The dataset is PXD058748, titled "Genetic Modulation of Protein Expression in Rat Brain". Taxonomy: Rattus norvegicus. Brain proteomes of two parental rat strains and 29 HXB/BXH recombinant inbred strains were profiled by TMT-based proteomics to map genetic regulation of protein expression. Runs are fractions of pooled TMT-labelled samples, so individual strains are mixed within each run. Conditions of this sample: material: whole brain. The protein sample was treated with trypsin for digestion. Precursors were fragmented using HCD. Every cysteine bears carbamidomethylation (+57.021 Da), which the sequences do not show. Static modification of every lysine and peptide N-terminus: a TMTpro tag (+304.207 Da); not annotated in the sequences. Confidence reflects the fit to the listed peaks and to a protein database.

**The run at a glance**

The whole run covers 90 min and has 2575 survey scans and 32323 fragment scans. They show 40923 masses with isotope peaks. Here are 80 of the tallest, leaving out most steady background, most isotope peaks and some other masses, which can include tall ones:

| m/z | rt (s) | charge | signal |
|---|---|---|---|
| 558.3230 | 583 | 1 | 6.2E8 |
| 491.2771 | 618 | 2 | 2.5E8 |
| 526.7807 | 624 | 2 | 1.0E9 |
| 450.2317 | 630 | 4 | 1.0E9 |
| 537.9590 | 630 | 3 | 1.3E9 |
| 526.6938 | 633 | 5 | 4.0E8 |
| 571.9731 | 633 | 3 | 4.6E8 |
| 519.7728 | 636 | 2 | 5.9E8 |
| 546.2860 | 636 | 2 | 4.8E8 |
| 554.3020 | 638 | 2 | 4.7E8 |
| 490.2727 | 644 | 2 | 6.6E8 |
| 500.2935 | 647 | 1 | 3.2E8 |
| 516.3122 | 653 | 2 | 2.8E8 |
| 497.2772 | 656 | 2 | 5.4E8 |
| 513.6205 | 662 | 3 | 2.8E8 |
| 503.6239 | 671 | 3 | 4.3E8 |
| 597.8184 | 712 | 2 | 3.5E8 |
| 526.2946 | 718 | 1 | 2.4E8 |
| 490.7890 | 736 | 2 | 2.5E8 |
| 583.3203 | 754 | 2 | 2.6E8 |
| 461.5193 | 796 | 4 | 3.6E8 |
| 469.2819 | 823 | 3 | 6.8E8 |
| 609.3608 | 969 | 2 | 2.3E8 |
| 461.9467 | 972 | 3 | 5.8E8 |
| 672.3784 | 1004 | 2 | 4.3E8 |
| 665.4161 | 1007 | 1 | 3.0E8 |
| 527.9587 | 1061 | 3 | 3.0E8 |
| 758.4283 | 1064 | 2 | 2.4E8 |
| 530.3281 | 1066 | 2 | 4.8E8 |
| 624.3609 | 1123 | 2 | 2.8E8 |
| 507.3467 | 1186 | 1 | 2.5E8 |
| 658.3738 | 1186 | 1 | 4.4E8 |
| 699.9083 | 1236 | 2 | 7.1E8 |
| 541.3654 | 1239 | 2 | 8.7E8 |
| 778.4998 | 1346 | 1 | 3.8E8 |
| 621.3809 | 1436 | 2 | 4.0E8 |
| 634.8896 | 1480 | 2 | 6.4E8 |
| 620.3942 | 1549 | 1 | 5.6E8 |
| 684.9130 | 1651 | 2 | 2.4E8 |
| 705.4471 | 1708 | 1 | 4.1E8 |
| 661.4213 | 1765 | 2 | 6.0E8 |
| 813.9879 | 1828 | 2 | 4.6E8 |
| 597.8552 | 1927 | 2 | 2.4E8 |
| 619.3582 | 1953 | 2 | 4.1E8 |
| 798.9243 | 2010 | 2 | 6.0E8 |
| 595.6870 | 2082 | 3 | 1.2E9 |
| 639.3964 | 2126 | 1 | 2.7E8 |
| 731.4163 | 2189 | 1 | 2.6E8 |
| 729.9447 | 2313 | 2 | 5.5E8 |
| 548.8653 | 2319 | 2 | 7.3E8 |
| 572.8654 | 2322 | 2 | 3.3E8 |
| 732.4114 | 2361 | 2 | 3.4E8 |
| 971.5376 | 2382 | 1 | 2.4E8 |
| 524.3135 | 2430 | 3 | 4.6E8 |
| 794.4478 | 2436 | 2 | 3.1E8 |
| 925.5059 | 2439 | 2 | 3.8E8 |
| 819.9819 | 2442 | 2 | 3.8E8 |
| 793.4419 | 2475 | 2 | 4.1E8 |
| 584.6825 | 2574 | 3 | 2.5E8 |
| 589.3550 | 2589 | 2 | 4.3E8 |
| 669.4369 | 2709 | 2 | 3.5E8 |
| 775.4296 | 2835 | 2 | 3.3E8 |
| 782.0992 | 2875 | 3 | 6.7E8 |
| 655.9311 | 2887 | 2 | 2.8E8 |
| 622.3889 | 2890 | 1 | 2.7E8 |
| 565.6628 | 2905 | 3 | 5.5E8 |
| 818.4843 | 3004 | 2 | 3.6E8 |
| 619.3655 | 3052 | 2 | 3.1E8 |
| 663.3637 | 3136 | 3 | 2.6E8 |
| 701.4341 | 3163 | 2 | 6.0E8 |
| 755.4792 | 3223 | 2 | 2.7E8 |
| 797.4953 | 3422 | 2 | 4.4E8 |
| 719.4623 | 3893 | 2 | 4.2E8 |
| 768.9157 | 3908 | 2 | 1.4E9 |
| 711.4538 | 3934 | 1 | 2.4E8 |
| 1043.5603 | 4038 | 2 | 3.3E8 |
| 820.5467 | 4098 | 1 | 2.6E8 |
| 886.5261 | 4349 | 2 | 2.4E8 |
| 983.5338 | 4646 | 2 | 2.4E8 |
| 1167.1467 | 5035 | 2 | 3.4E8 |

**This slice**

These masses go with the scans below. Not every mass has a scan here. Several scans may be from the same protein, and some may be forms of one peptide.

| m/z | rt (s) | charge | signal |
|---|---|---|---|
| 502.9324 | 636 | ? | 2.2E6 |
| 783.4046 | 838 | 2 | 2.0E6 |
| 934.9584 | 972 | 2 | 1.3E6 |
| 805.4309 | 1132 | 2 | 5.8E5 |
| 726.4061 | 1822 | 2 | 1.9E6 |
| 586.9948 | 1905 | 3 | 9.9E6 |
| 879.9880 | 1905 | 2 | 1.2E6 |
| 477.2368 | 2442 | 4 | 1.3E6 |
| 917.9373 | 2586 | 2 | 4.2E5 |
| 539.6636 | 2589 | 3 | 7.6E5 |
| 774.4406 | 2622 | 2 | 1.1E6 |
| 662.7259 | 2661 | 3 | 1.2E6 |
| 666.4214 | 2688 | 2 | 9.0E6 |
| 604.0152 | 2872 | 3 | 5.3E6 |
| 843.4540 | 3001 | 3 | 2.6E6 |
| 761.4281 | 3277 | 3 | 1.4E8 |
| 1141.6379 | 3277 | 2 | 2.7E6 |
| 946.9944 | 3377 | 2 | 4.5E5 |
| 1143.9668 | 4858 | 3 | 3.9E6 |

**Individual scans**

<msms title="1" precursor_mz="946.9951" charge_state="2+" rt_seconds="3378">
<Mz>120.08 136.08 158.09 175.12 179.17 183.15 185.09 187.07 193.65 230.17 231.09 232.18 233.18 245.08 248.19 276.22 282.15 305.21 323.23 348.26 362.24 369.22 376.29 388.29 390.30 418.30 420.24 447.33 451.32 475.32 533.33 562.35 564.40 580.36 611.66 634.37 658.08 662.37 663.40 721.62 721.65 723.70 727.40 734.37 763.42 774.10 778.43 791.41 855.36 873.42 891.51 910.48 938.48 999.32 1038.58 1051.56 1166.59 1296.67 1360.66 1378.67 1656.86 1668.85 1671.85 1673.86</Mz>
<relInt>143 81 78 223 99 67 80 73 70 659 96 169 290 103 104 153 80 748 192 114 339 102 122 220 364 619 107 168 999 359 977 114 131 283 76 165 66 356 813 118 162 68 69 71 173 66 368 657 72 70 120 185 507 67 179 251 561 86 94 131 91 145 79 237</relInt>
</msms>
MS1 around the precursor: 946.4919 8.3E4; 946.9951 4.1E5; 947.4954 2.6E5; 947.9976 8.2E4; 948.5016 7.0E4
Call: LDEEFLDM[Oxidation]EK (near certain)
Protein: Endophilin-A3 (Sh3gl3, O35180)
Assigned peaks: 451.32 y1; 533.33 b2; 663.40 y3-CH4SO; 305.21 tag ion; 791.41 b4; 418.30 b1; 1166.59 b7; 938.48 b5; 778.43 y4-CH4SO; 390.30 a1; 662.37 b3; 580.36 y2; 1051.56 b6; 910.48 a5; 1038.58 y6-CH4SO; 763.42 a4; 634.37 a3; 120.08 F immonium; 1378.67 b9-CH4SO; 891.51 y5-CH4SO; 562.35 y2-H2O; 245.08 DE internal; 1360.66 y8; 1296.67 y8-CH4SO; 727.40 y3

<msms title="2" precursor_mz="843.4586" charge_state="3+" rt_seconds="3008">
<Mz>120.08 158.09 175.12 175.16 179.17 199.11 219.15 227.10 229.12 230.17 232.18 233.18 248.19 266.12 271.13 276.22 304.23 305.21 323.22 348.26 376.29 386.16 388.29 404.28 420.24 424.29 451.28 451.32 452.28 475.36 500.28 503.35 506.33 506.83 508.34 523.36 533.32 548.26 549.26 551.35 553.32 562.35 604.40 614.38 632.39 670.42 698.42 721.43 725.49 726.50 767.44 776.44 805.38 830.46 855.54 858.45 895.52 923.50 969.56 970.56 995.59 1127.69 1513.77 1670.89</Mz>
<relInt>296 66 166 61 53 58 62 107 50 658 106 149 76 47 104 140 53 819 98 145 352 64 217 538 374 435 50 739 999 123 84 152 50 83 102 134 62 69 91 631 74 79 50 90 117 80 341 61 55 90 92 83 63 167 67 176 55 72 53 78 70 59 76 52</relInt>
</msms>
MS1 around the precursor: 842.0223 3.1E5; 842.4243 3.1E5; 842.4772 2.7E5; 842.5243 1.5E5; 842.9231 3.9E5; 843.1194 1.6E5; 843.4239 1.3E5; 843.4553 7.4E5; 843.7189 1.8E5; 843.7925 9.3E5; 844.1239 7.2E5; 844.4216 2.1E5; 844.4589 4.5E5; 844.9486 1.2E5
Call: FVFCPETTDDEKK (near certain)
Protein: Rab5 GDP/GTP exchange factor (Rabgef1, A6J0M5)
Assigned peaks: 452.28 b1; 305.21 tag ion; 451.32 y1; 551.35 b2; 424.29 a1; 698.42 b3; 120.08 F immonium; 858.45 b4; 830.46 a4; 523.36 a2; 506.83 y3++; 670.42 a3; 1127.69 y4

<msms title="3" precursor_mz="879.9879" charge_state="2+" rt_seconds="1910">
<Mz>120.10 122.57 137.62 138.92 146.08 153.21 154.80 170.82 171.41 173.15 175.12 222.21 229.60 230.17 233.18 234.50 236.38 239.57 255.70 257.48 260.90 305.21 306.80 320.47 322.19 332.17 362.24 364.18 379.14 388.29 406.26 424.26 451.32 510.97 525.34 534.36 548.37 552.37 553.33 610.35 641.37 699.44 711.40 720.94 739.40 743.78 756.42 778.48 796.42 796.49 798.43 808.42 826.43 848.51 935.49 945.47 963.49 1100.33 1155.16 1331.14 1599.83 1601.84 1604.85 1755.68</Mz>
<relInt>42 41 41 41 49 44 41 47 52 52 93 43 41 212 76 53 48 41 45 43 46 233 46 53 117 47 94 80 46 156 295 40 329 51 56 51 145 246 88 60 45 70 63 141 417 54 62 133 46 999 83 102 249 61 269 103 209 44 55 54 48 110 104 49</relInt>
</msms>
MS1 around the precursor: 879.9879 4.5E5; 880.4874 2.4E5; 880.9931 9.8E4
Call: TFGESHPFTK (near certain)
Protein: Leukotriene A-4 hydrolase (Lta4h, P30349)
Assigned peaks: 796.49 y4; 739.40 b4; 451.32 y1; 406.26 b1; 935.49 a6; 826.43 b5; 552.37 y2; 305.21 tag ion; 963.49 b6; 778.48 y4-H2O; 945.47 b6-H2O; 808.42 b5-H2O; 553.33 b2; 798.43 a5; 699.44 y3; 711.40 a4; 610.35 b3; 525.34 a2; 534.36 y2-H2O

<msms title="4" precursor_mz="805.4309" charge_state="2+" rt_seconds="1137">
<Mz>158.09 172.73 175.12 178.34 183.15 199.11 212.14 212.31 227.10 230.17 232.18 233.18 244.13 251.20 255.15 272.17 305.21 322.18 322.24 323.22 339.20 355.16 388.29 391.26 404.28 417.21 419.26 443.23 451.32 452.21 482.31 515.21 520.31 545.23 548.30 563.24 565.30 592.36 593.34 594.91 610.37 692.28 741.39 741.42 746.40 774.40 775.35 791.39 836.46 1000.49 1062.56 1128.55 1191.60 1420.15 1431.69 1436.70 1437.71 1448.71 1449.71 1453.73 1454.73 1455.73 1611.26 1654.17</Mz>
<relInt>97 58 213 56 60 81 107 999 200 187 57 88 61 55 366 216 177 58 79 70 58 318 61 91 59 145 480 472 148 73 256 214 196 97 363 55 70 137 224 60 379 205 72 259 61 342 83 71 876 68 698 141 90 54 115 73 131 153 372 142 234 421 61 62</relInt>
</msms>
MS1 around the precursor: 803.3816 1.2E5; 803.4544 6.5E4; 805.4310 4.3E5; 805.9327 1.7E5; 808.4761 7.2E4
Call: NEPEPEQPIPR (near certain)
Protein: Serine/threonine-protein kinase BRSK2 (Brsk2, D3ZML2)
Assigned peaks: 836.46 y7; 1062.56 y9; 419.26 b1; 610.37 y5; 255.15 y2-NH3; 548.30 b2; 774.40 b4; 355.16 PEQ internal; 482.31 y4; 593.34 y5-NH3; 272.17 y2; 175.12 y1; 227.10 EP internal; 520.31 a2; 305.21 tag ion; 1128.55 b7; 158.09 y1-NH3; 391.26 a1; 1191.60 y10; 199.11 EP-CO internal; 452.21 PEQP internal; 565.30 PEQPI internal; 1000.49 b6; 746.40 a4; 339.20 QPI internal

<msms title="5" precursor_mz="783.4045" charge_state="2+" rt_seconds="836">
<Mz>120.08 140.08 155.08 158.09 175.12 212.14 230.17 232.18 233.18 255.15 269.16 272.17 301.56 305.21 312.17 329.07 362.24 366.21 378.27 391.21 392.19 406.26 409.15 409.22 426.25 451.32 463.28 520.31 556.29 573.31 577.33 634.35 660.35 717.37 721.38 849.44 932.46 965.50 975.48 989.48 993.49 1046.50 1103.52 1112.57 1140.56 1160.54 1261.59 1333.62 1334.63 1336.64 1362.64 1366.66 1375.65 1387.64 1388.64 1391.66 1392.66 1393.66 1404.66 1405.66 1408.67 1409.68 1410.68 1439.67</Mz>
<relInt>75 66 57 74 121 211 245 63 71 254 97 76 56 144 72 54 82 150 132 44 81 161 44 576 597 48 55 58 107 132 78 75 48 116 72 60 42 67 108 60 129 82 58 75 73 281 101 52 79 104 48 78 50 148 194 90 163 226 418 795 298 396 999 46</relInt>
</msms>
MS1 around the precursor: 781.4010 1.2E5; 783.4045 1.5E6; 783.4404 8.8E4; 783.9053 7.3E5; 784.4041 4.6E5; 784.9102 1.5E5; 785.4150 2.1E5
Call: TGGGGSQGSFPGPR (near certain)
Protein: Leucine zipper putative tumor suppressor 3 (Lzts3, Q8K1Q4)
Assigned peaks: 426.25 y4; 409.22 y4-NH3; 1160.54 y13; 255.15 y2-NH3; 406.26 b1; 305.21 tag ion; 378.27 a1; 573.31 y5; 993.49 b9; 175.12 y1; 717.37 y7; 975.48 b9-H2O; 556.29 y5-NH3; 1046.50 y11; 577.33 b4; 272.17 y2; 634.35 b5; 1112.57 a10; 120.08 F immonium; 158.09 y1-NH3; 1140.56 b10; 312.17 y3-NH3; 721.38 b6; 965.50 a9; 849.44 b7; 989.48 y10; 520.31 b3; 1103.52 y12; 463.28 b2; 660.35 y6; 932.46 y9

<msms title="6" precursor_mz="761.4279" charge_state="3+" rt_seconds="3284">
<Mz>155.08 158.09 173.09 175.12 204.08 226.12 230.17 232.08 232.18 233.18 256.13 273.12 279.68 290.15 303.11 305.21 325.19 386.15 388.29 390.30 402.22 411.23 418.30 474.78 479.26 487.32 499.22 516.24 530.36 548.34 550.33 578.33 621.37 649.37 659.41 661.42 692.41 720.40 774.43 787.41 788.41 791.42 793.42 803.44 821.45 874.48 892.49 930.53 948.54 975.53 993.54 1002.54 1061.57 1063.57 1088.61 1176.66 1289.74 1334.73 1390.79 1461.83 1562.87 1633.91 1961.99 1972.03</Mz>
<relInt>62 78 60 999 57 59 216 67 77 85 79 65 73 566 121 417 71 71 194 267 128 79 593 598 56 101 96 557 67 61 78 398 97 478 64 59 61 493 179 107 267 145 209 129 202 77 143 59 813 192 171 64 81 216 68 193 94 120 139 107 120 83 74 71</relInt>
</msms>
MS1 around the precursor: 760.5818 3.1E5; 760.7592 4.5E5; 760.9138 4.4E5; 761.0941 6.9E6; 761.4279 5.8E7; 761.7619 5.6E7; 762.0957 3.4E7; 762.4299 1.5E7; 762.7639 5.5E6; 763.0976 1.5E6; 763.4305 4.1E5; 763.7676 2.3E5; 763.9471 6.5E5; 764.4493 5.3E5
Call: LCAATATILDKPEDR (near certain)
Protein: D-dopachrome decarboxylase (Ddt, P80254)
Assigned peaks: 175.12 y1; 948.54 y5; 474.78 y5++; 418.30 b1; 290.15 y2; 516.24 y4; 720.40 b4; 649.37 b3; 305.21 tag ion; 578.33 b2; 390.30 a1; 1063.57 y6; 821.45 b5; 1176.66 y7; 975.53 b7-H2O; 774.43 DKPE internal; 993.54 b7; 892.49 b6; 1390.79 y9; 803.44 b5-H2O; 303.11 CAA internal; 1562.87 y11; 1334.73 b10; 1461.83 y10; 621.37 a3; 499.22 y4-NH3; 1289.74 y8; 1633.91 y12; 550.33 a2; 158.09 y1-NH3; 874.48 b6-H2O; 1088.61 b8-H2O; 232.08 CA internal; 530.36 KP internal; 273.12 y2-NH3; 659.41 KPE internal; 155.08 AT-H2O internal; 548.34 DK internal; 692.41 a4; 173.09 AT internal; 930.53 y5-H2O; 661.42 LDK internal; 204.08 CA-CO internal

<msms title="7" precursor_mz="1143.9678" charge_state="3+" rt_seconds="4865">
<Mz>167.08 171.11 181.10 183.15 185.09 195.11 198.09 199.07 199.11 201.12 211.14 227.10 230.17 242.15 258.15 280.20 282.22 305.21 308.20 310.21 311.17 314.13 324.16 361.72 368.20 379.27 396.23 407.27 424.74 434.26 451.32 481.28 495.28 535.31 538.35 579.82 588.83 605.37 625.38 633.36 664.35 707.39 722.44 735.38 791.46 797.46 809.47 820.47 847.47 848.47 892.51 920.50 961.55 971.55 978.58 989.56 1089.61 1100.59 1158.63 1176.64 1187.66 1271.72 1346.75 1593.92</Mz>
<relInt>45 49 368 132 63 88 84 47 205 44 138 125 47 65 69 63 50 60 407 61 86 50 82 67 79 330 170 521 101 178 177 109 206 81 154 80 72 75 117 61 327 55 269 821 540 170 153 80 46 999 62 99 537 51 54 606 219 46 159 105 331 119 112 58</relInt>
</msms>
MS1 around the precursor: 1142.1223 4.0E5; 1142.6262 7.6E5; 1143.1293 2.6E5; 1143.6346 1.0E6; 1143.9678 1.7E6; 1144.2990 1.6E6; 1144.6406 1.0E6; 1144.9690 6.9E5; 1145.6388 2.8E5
Call: ETEALLQSIGISPEPPLVPTPM[Oxidation]SPSSK (near certain)
Protein: Dynein cytoplasmic 1 intermediate chain 1D (A0A173DW41)
Assigned peaks: 848.47 b5; 735.38 b4; 989.56 y7-CH4SO; 791.46 y5-H2O; 961.55 b6; 407.27 PPLV internal; 308.20 PPL internal; 181.10 PT-H2O internal; 1187.66 y9-CH4SO; 664.35 b3; 722.44 y4; 1089.61 b7; 199.11 PT internal; 434.26 b1; 451.32 y1; 396.23 y5-H2O++; 1158.63 b8-H2O; 538.35 y2; 809.47 y5; 211.14 PL internal; 183.15 PL-CO internal; 227.10 PE internal; 1271.72 b9-H2O; 625.38 y3; 1346.75 b10; 1176.64 b8; 195.11 PP internal; 324.16 PEP internal; 535.31 b2; 820.47 a5; 605.37 PPLVPT internal; 258.15 SIG internal; 361.72 y4++; 242.15 LQ internal; 185.09 SP internal; 892.51 y6-CH4SO; 310.21 PLV internal; 633.36 PEPPLV internal; 305.21 tag ion; 1593.92 y13-CH4SO; 707.39 a4; 314.13 SPE internal; 171.11 IG internal; 167.08 SP-H2O internal; 201.12 SI internal

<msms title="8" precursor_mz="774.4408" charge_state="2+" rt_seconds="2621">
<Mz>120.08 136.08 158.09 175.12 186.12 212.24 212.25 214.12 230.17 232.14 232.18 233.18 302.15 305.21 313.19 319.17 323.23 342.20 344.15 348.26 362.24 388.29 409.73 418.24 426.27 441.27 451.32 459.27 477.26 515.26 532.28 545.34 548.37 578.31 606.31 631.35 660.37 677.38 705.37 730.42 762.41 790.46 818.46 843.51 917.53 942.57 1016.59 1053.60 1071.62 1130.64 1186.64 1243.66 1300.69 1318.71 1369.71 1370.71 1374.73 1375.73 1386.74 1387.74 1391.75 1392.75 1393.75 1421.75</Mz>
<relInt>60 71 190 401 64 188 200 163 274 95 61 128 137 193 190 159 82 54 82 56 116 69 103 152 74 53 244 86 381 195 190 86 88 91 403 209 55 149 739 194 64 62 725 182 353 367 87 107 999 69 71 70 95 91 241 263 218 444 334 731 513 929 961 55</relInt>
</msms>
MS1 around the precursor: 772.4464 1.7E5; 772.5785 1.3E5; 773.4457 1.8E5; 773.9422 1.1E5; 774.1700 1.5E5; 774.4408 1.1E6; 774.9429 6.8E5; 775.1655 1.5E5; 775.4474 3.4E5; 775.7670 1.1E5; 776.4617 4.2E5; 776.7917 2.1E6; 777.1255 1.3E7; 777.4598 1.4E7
Call: GDEVLVVNVSGR (near certain)
Protein: A-type voltage-gated potassium channel KCND1 (Kcnd1, D3ZYK3)
Assigned peaks: 1071.62 y10; 705.37 b4; 818.46 b5; 606.31 b3; 175.12 y1; 477.26 b2; 942.57 y9; 917.53 b6; 631.35 y6; 515.26 y5-NH3; 730.42 y7; 305.21 tag ion; 158.09 y1-NH3; 313.19 VVN internal; 532.28 y5; 843.51 y8; 214.12 VN internal; 319.17 y3; 418.24 y4; 677.38 a4; 302.15 y3-NH3; 362.24 b1; 1053.60 y10-H2O; 232.14 y2; 578.31 a3; 1016.59 b7; 344.15 DEV internal; 426.27 LVVN internal; 1186.64 y11; 1130.64 b8; 186.12 VN-CO internal; 790.46 a5; 342.20 EVL internal; 441.27 EVLV internal

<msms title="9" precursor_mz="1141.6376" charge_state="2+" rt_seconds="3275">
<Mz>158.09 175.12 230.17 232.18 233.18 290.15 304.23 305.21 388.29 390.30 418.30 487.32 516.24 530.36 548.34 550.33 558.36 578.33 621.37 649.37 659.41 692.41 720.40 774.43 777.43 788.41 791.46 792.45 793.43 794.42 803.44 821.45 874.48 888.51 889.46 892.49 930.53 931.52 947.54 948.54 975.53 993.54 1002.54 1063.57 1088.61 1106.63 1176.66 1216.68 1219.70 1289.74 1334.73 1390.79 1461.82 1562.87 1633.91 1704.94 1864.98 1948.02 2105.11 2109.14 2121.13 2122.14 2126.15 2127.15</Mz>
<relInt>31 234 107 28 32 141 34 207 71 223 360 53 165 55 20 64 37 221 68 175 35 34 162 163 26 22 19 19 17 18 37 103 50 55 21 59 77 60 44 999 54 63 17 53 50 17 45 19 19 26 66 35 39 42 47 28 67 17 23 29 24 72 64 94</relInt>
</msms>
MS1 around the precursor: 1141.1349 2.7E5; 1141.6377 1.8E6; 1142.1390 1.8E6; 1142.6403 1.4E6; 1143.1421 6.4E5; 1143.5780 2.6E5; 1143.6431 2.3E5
The same neutral mass as scan 6, in a different charge state and at about the same time. Shared peaks include that scan's y5, y6, y7, y8, y9, y10, y11 and y12.
Call: LCAATATILDKPEDR (near certain)
Protein: D-dopachrome decarboxylase (Ddt, P80254)
Assigned peaks: 948.54 y5; 418.30 b1; 175.12 y1; 390.30 a1; 578.33 b2; 305.21 tag ion; 649.37 b3; 516.24 y4; 774.43 DKPE internal; 720.40 b4; 290.15 y2; 821.45 b5; 930.53 y5-H2O; 621.37 a3; 1864.98 y14; 1334.73 b10; 550.33 a2; 993.54 b7; 931.52 y5-NH3; 892.49 b6; 530.36 KP internal; 975.53 b7-H2O; 1063.57 y6; 1088.61 b8-H2O; 874.48 b6-H2O; 1633.91 y12; 1176.66 y7; 1562.87 y11; 1461.82 y10; 803.44 b5-H2O; 659.41 KPE internal; 1390.79 y9; 692.41 a4; 158.09 y1-NH3; 1704.94 y13; 1289.74 y8; 548.34 DK internal; 1219.70 b9; 1106.63 b8

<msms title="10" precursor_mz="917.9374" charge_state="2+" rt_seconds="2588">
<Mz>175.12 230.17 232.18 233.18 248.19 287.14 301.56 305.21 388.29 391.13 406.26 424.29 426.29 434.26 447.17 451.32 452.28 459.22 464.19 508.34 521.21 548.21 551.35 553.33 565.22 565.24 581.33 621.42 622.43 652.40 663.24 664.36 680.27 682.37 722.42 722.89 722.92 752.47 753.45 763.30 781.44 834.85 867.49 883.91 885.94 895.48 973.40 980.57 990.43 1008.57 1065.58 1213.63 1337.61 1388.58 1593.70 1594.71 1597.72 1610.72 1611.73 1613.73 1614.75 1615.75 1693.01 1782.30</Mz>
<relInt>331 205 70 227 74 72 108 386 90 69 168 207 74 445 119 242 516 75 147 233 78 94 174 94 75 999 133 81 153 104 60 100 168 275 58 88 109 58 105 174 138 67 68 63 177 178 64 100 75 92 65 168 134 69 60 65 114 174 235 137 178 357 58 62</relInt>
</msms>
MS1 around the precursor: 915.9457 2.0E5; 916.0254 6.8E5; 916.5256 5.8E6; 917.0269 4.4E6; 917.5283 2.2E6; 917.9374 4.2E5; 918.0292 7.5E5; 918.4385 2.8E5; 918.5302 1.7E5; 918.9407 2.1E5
Call: EFTVNIM[Oxidation]DTCER (near certain)
Protein: DnaJ homolog subfamily A member 3, mitochondrial (Dnaja3, A6K4R9)
Assigned peaks: 565.24 y4; 434.26 b1; 305.21 tag ion; 175.12 y1; 682.37 b3; 895.48 b5; 885.94 p-CH4SO++; 763.30 y6-CH4SO; 406.26 a1; 680.27 y5; 464.19 y3; 781.44 b4; 1337.61 y11-CH4SO; 581.33 b2; 447.17 y3-NH3; 753.45 a4; 664.36 b3-H2O; 980.57 a6; 548.21 y4-NH3; 553.33 a2; 1008.57 b6; 990.43 y8-CH4SO; 287.14 y2-NH3; 391.13 TCE internal; 867.49 a5; 663.24 y5-NH3

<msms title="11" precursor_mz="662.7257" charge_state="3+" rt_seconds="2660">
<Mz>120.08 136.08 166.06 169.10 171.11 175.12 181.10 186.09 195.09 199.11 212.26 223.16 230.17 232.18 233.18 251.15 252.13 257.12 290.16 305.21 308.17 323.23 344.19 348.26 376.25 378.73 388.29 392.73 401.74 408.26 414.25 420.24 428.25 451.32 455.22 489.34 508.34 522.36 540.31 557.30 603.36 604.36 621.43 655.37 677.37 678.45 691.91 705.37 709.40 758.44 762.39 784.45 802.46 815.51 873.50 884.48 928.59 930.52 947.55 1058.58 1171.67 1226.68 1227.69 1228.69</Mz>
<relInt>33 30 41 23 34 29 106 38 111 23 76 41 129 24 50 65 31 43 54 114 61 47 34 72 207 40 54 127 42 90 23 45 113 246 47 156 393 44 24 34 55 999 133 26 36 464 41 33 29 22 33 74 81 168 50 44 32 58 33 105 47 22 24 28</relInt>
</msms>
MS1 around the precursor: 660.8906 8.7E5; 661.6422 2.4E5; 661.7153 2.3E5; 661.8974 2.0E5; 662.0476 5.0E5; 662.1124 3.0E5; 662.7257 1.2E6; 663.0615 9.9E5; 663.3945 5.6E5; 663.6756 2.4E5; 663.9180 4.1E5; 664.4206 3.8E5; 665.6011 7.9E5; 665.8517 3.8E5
Call: ALDPTAGQLHGLGK (near certain)
Protein: Nuclear pore membrane glycoprotein 210 (Nup210, P11654)
Assigned peaks: 604.36 b3; 678.45 y4; 508.34 y2; 451.32 y1; 376.25 b1; 815.51 y5; 489.34 b2; 621.43 y3; 305.21 tag ion; 195.09 HG internal; 181.10 PT-H2O internal; 1058.58 b8; 408.26 y5++; 802.46 b5; 784.45 b5-H2O; 348.26 a1; 251.15 LH internal; 308.17 LHG internal; 930.52 b7; 873.50 b6; 455.22 PTAGQ internal; 1171.67 b9; 257.12 AGQ internal; 691.91 y11++; 223.16 LH-CO internal; 186.09 GQ internal; 171.11 GL internal; 928.59 y6; 199.11 PT internal

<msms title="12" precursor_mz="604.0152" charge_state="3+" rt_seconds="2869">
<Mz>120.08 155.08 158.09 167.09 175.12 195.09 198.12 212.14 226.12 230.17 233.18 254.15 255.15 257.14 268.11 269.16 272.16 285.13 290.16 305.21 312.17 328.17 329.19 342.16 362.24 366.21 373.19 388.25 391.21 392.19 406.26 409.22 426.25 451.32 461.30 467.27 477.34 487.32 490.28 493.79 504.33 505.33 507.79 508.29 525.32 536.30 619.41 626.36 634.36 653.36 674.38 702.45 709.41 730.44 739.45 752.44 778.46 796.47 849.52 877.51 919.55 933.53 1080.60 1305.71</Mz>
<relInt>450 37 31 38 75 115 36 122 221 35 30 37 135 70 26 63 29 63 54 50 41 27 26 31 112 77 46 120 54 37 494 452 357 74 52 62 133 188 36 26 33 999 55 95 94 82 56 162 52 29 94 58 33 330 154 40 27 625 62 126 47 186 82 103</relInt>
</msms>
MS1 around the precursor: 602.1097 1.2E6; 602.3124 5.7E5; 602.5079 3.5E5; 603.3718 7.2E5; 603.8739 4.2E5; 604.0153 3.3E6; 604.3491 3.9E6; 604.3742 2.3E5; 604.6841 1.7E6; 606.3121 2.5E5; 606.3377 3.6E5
Call: TVPQFHGLTVPGPR (near certain)
Protein: Apical junction component 1 homolog (Ajm1, D3ZTF0)
Assigned peaks: 505.33 b2; 796.47 y8; 406.26 b1; 409.22 y4-NH3; 120.08 F immonium; 426.25 y4; 730.44 b4; 226.12 PQ internal; 487.32 b2-H2O; 933.53 y9; 626.36 y6; 739.45 y7; 255.15 y2-NH3; 477.34 a2; 877.51 b5; 195.09 HG internal; 1305.71 y12; 508.29 y5-NH3; 525.32 y5; 536.30 b7++; 1080.60 y10; 175.12 y1; 257.14 FH-CO internal; 285.13 FH internal; 849.52 a5; 467.27 y9++; 702.45 a4; 507.79 b6++; 634.36 b9-H2O++; 305.21 tag ion; 373.19 PQF internal; 312.17 y3-NH3; 167.09 HG-CO internal; 254.15 VPG internal; 155.08 PG internal; 198.12 PQ-CO internal; 342.16 FHG internal; 158.09 y1-NH3; 272.16 GLT internal; 653.36 y12++; 778.46 y8-H2O; 329.19 y3

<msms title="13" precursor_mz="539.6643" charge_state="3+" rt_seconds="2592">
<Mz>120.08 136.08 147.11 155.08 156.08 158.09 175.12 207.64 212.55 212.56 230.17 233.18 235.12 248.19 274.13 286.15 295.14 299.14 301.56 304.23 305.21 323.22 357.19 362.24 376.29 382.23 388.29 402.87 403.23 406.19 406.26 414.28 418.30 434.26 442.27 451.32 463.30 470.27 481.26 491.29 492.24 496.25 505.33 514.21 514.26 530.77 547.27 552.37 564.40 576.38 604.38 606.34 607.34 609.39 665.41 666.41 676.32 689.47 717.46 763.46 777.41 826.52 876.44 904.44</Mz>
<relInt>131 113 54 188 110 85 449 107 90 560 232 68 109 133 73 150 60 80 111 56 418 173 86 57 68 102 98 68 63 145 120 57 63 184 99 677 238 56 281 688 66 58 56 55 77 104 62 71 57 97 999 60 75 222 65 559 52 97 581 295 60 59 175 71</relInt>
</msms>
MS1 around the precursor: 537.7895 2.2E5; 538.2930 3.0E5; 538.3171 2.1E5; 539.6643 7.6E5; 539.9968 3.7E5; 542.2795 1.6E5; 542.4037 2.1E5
Call: WLLHPGGTK (near certain)
Protein: Reelin (Reln, P58751)
Assigned peaks: 604.38 b2; 491.29 b1; 451.32 y1; 717.46 b3; 666.41 y4; 305.21 tag ion; 763.46 y5; 463.30 a1; 609.39 y3; 155.08 PG internal; 235.12 HP internal; 382.23 y5++; 576.38 a2; 689.47 a3; 552.37 y2

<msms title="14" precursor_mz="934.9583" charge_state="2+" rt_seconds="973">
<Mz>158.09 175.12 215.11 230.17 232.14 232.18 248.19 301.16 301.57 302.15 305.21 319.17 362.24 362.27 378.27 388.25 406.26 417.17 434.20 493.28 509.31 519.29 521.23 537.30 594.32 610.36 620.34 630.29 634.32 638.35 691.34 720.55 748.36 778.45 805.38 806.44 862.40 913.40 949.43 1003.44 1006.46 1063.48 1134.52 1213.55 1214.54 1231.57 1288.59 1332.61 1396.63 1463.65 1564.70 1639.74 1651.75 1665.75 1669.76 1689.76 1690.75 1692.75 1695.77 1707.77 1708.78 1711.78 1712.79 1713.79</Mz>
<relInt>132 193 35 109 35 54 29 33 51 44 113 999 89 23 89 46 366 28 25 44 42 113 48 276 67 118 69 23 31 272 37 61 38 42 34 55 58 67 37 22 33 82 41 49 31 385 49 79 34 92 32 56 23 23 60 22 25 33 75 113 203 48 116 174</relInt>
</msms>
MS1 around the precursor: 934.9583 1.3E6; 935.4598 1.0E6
Call: TMTPAGGSGGGGLSDSGR (near certain)
Protein: Leucine zipper putative tumor suppressor 3 (Lzts3, Q8K1Q4)
Assigned peaks: 319.17 y3; 1231.57 y15; 406.26 b1; 537.30 b2; 638.35 b3; 175.12 y1; 158.09 y1-NH3; 610.36 a3; 519.29 b2-H2O; 305.21 tag ion; 1463.65 y17; 378.27 a1; 1063.48 y13; 1332.61 y16; 620.34 b3-H2O; 862.40 y10; 806.44 b5; 1213.55 y15-H2O; 521.23 y5; 302.15 y3-NH3; 509.31 a2; 778.45 a5; 1134.52 y14; 748.36 y8; 949.43 y11; 691.34 y7; 232.14 y2; 215.11 y2-NH3; 805.38 y9; 301.16 y3-H2O; 1006.46 y12; 634.32 y6; 1214.54 y15-NH3; 417.17 y4-NH3; 434.20 y4

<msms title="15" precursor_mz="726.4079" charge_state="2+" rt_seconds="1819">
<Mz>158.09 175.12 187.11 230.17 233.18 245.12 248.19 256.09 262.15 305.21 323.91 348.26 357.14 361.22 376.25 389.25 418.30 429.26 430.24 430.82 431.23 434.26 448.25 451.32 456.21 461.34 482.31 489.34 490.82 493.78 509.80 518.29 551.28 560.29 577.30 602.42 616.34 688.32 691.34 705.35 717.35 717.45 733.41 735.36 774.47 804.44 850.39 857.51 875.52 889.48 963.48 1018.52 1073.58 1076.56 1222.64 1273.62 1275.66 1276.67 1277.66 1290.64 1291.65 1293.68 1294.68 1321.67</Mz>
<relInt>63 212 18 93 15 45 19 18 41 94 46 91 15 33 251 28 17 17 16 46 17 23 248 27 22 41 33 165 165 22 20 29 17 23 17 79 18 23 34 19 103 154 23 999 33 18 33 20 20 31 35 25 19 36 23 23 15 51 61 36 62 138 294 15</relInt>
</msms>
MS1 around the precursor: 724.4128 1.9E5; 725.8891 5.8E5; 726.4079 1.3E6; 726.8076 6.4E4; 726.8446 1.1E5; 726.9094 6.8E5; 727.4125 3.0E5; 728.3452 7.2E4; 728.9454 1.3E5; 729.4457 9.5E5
Call: AIIDGTESVSR (near certain)
Protein: Receptor-type tyrosine-protein phosphatase zeta (Ptprz1, Q62656)
Assigned peaks: 735.36 y7; 376.25 b1; 448.25 y4; 175.12 y1; 489.34 b2; 717.45 b4; 717.35 y7-H2O; 305.21 tag ion; 348.26 a1; 602.42 b3; 158.09 y1-NH3; 245.12 y2-NH3; 262.15 y2; 461.34 a2; 1076.56 y10; 963.48 y9; 850.39 y8; 774.47 b5; 361.22 y3; 875.52 b6; 857.51 b6-H2O; 1073.58 b8-H2O; 187.11 SV internal; 431.23 y4-NH3; 577.30 y5; 430.24 y4-H2O
Probably mixed in: EEGLAEETLR (2+, m/z 725.89): 389.25 y3; 518.29 y4; 733.41 b4; 804.44 b5; 1276.67 b9

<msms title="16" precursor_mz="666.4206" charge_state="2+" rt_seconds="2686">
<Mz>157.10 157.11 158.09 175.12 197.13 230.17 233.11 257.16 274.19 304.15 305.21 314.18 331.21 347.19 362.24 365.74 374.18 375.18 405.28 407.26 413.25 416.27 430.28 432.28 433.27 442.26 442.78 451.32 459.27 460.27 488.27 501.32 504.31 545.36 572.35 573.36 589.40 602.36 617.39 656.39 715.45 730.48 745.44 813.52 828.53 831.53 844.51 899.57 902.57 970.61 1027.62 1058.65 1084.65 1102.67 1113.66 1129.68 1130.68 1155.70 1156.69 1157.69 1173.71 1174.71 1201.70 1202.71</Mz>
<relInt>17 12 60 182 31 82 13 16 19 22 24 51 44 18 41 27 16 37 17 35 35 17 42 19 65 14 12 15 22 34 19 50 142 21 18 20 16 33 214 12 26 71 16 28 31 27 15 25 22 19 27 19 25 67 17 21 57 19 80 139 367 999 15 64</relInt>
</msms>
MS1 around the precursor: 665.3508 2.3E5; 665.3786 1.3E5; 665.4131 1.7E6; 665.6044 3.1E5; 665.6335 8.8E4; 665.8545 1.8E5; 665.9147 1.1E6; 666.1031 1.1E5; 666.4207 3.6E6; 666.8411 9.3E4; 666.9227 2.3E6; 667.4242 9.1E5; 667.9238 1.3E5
Call: GAALITAVGVR (near certain)
Protein: Hexokinase-1 (Hk1, P05708)
Assigned peaks: 617.39 b4; 175.12 y1; 504.31 b3; 730.48 b5; 433.27 b2; 158.09 y1-NH3; 314.18 y3-NH3; 501.32 y5; 331.21 y3; 430.28 y4; 362.24 b1; 413.25 y4-NH3; 602.36 y6; 828.53 y8; 813.52 b6-H2O; 831.53 b6; 715.45 y7; 899.57 y9; 305.21 tag ion; 902.57 b7; 274.19 y2; 1058.65 b9; 970.61 y10; 405.28 a2; 589.40 a4; 257.16 y2-NH3; 157.11 y1-H2O

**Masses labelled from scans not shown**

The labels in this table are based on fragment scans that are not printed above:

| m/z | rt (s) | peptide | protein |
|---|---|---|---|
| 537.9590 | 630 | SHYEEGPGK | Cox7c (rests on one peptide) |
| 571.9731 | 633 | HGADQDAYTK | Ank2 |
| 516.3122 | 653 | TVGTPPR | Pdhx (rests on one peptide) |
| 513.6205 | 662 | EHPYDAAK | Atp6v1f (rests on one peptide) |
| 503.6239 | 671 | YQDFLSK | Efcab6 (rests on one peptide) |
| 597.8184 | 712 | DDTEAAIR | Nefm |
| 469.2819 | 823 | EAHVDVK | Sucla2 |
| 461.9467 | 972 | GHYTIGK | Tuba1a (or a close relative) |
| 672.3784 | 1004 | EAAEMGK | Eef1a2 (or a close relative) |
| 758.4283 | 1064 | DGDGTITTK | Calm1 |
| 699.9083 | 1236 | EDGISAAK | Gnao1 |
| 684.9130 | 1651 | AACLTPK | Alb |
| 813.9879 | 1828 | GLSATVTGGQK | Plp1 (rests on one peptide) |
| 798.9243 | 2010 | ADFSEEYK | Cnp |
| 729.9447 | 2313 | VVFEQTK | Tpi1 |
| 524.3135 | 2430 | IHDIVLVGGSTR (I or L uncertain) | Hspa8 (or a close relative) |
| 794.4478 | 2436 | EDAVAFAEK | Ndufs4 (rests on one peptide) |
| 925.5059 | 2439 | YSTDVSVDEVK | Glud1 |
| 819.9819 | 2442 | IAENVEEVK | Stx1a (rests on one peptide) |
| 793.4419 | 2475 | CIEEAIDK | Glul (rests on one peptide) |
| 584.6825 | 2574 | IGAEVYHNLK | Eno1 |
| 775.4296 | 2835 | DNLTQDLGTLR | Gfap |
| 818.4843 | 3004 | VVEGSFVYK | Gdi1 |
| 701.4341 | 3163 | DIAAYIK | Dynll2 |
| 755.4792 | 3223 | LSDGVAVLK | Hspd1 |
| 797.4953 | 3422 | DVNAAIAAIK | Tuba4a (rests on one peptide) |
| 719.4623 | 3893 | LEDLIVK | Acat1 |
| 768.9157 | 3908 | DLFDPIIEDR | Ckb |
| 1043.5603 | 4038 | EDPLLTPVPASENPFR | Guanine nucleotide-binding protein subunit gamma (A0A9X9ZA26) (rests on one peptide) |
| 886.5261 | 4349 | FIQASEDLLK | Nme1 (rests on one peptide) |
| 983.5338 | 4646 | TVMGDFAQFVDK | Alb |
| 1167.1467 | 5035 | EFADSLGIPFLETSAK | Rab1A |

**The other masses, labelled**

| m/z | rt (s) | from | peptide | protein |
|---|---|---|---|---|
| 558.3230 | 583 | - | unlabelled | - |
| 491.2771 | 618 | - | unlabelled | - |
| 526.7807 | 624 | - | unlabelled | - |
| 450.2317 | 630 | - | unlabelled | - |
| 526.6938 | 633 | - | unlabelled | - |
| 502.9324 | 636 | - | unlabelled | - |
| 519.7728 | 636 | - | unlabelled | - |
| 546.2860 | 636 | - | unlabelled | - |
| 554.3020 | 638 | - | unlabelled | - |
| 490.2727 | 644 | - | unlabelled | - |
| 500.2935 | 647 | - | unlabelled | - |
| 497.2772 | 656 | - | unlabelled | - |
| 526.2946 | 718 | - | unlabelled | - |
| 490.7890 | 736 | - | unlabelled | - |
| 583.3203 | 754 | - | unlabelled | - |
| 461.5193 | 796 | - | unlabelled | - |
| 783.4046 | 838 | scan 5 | TGGGGSQGSFPGPR | Lzts3 |
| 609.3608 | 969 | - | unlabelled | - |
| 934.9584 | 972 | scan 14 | TMTPAGGSGGGGLSDSGR | Lzts3 |
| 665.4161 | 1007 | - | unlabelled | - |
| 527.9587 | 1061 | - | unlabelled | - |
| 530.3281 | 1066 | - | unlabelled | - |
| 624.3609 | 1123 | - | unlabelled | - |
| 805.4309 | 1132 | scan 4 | NEPEPEQPIPR | Brsk2 |
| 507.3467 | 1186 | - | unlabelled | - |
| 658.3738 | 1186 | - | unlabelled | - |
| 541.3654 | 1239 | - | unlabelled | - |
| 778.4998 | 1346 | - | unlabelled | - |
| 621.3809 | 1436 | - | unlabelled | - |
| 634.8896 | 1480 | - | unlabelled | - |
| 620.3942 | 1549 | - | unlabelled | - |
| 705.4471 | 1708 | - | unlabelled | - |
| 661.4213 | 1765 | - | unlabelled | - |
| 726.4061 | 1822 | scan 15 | AIIDGTESVSR | Ptprz1 |
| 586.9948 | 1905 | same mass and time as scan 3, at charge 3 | TFGESHPFTK | Lta4h |
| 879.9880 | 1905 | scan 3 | TFGESHPFTK | Lta4h |
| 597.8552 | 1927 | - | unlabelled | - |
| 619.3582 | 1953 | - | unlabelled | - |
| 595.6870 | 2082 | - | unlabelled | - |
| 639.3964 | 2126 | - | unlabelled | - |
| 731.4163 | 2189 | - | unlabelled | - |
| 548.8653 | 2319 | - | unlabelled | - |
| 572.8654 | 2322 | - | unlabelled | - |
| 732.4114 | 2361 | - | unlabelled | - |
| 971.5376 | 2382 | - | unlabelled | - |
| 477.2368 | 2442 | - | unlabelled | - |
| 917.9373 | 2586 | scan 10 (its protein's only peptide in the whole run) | EFTVNIM[Oxidation]DTCER | Dnaja3 (rests on one peptide) |
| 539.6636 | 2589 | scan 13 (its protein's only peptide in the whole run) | WLLHPGGTK | Reln (rests on one peptide) |
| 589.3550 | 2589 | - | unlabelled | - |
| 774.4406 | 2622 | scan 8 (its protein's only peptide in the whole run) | GDEVLVVNVSGR | Kcnd1 (rests on one peptide) |
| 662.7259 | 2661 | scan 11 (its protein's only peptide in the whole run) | ALDPTAGQLHGLGK | Nup210 (rests on one peptide) |
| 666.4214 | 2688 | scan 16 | GAALITAVGVR | Hk1 |
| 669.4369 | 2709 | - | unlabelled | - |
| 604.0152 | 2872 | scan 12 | TVPQFHGLTVPGPR | Ajm1 |
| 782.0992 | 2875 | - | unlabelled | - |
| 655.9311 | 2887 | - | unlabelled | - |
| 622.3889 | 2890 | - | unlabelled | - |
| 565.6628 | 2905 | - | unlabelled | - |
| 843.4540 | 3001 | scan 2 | FVFCPETTDDEKK | Rabgef1 |
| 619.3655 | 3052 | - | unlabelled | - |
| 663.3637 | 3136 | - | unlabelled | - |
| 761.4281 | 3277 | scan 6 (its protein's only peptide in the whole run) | LCAATATILDKPEDR | Ddt (rests on one peptide) |
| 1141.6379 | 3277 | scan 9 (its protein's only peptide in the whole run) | LCAATATILDKPEDR | Ddt (rests on one peptide) |
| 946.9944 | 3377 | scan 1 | LDEEFLDM[Oxidation]EK | Sh3gl3 |
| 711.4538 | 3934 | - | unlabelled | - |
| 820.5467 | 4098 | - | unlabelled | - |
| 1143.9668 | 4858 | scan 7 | ETEALLQSIGISPEPPLVPTPM[Oxidation]SPSSK | Dynein cytoplasmic 1 intermediate chain 1D (A0A173DW41) |

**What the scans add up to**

- Scans 5 and 14: 2 peptides of Leucine zipper putative tumor suppressor 3 (Lzts3, Q8K1Q4). These scans cover residues 89-102 and 237-254 of its 703 residues.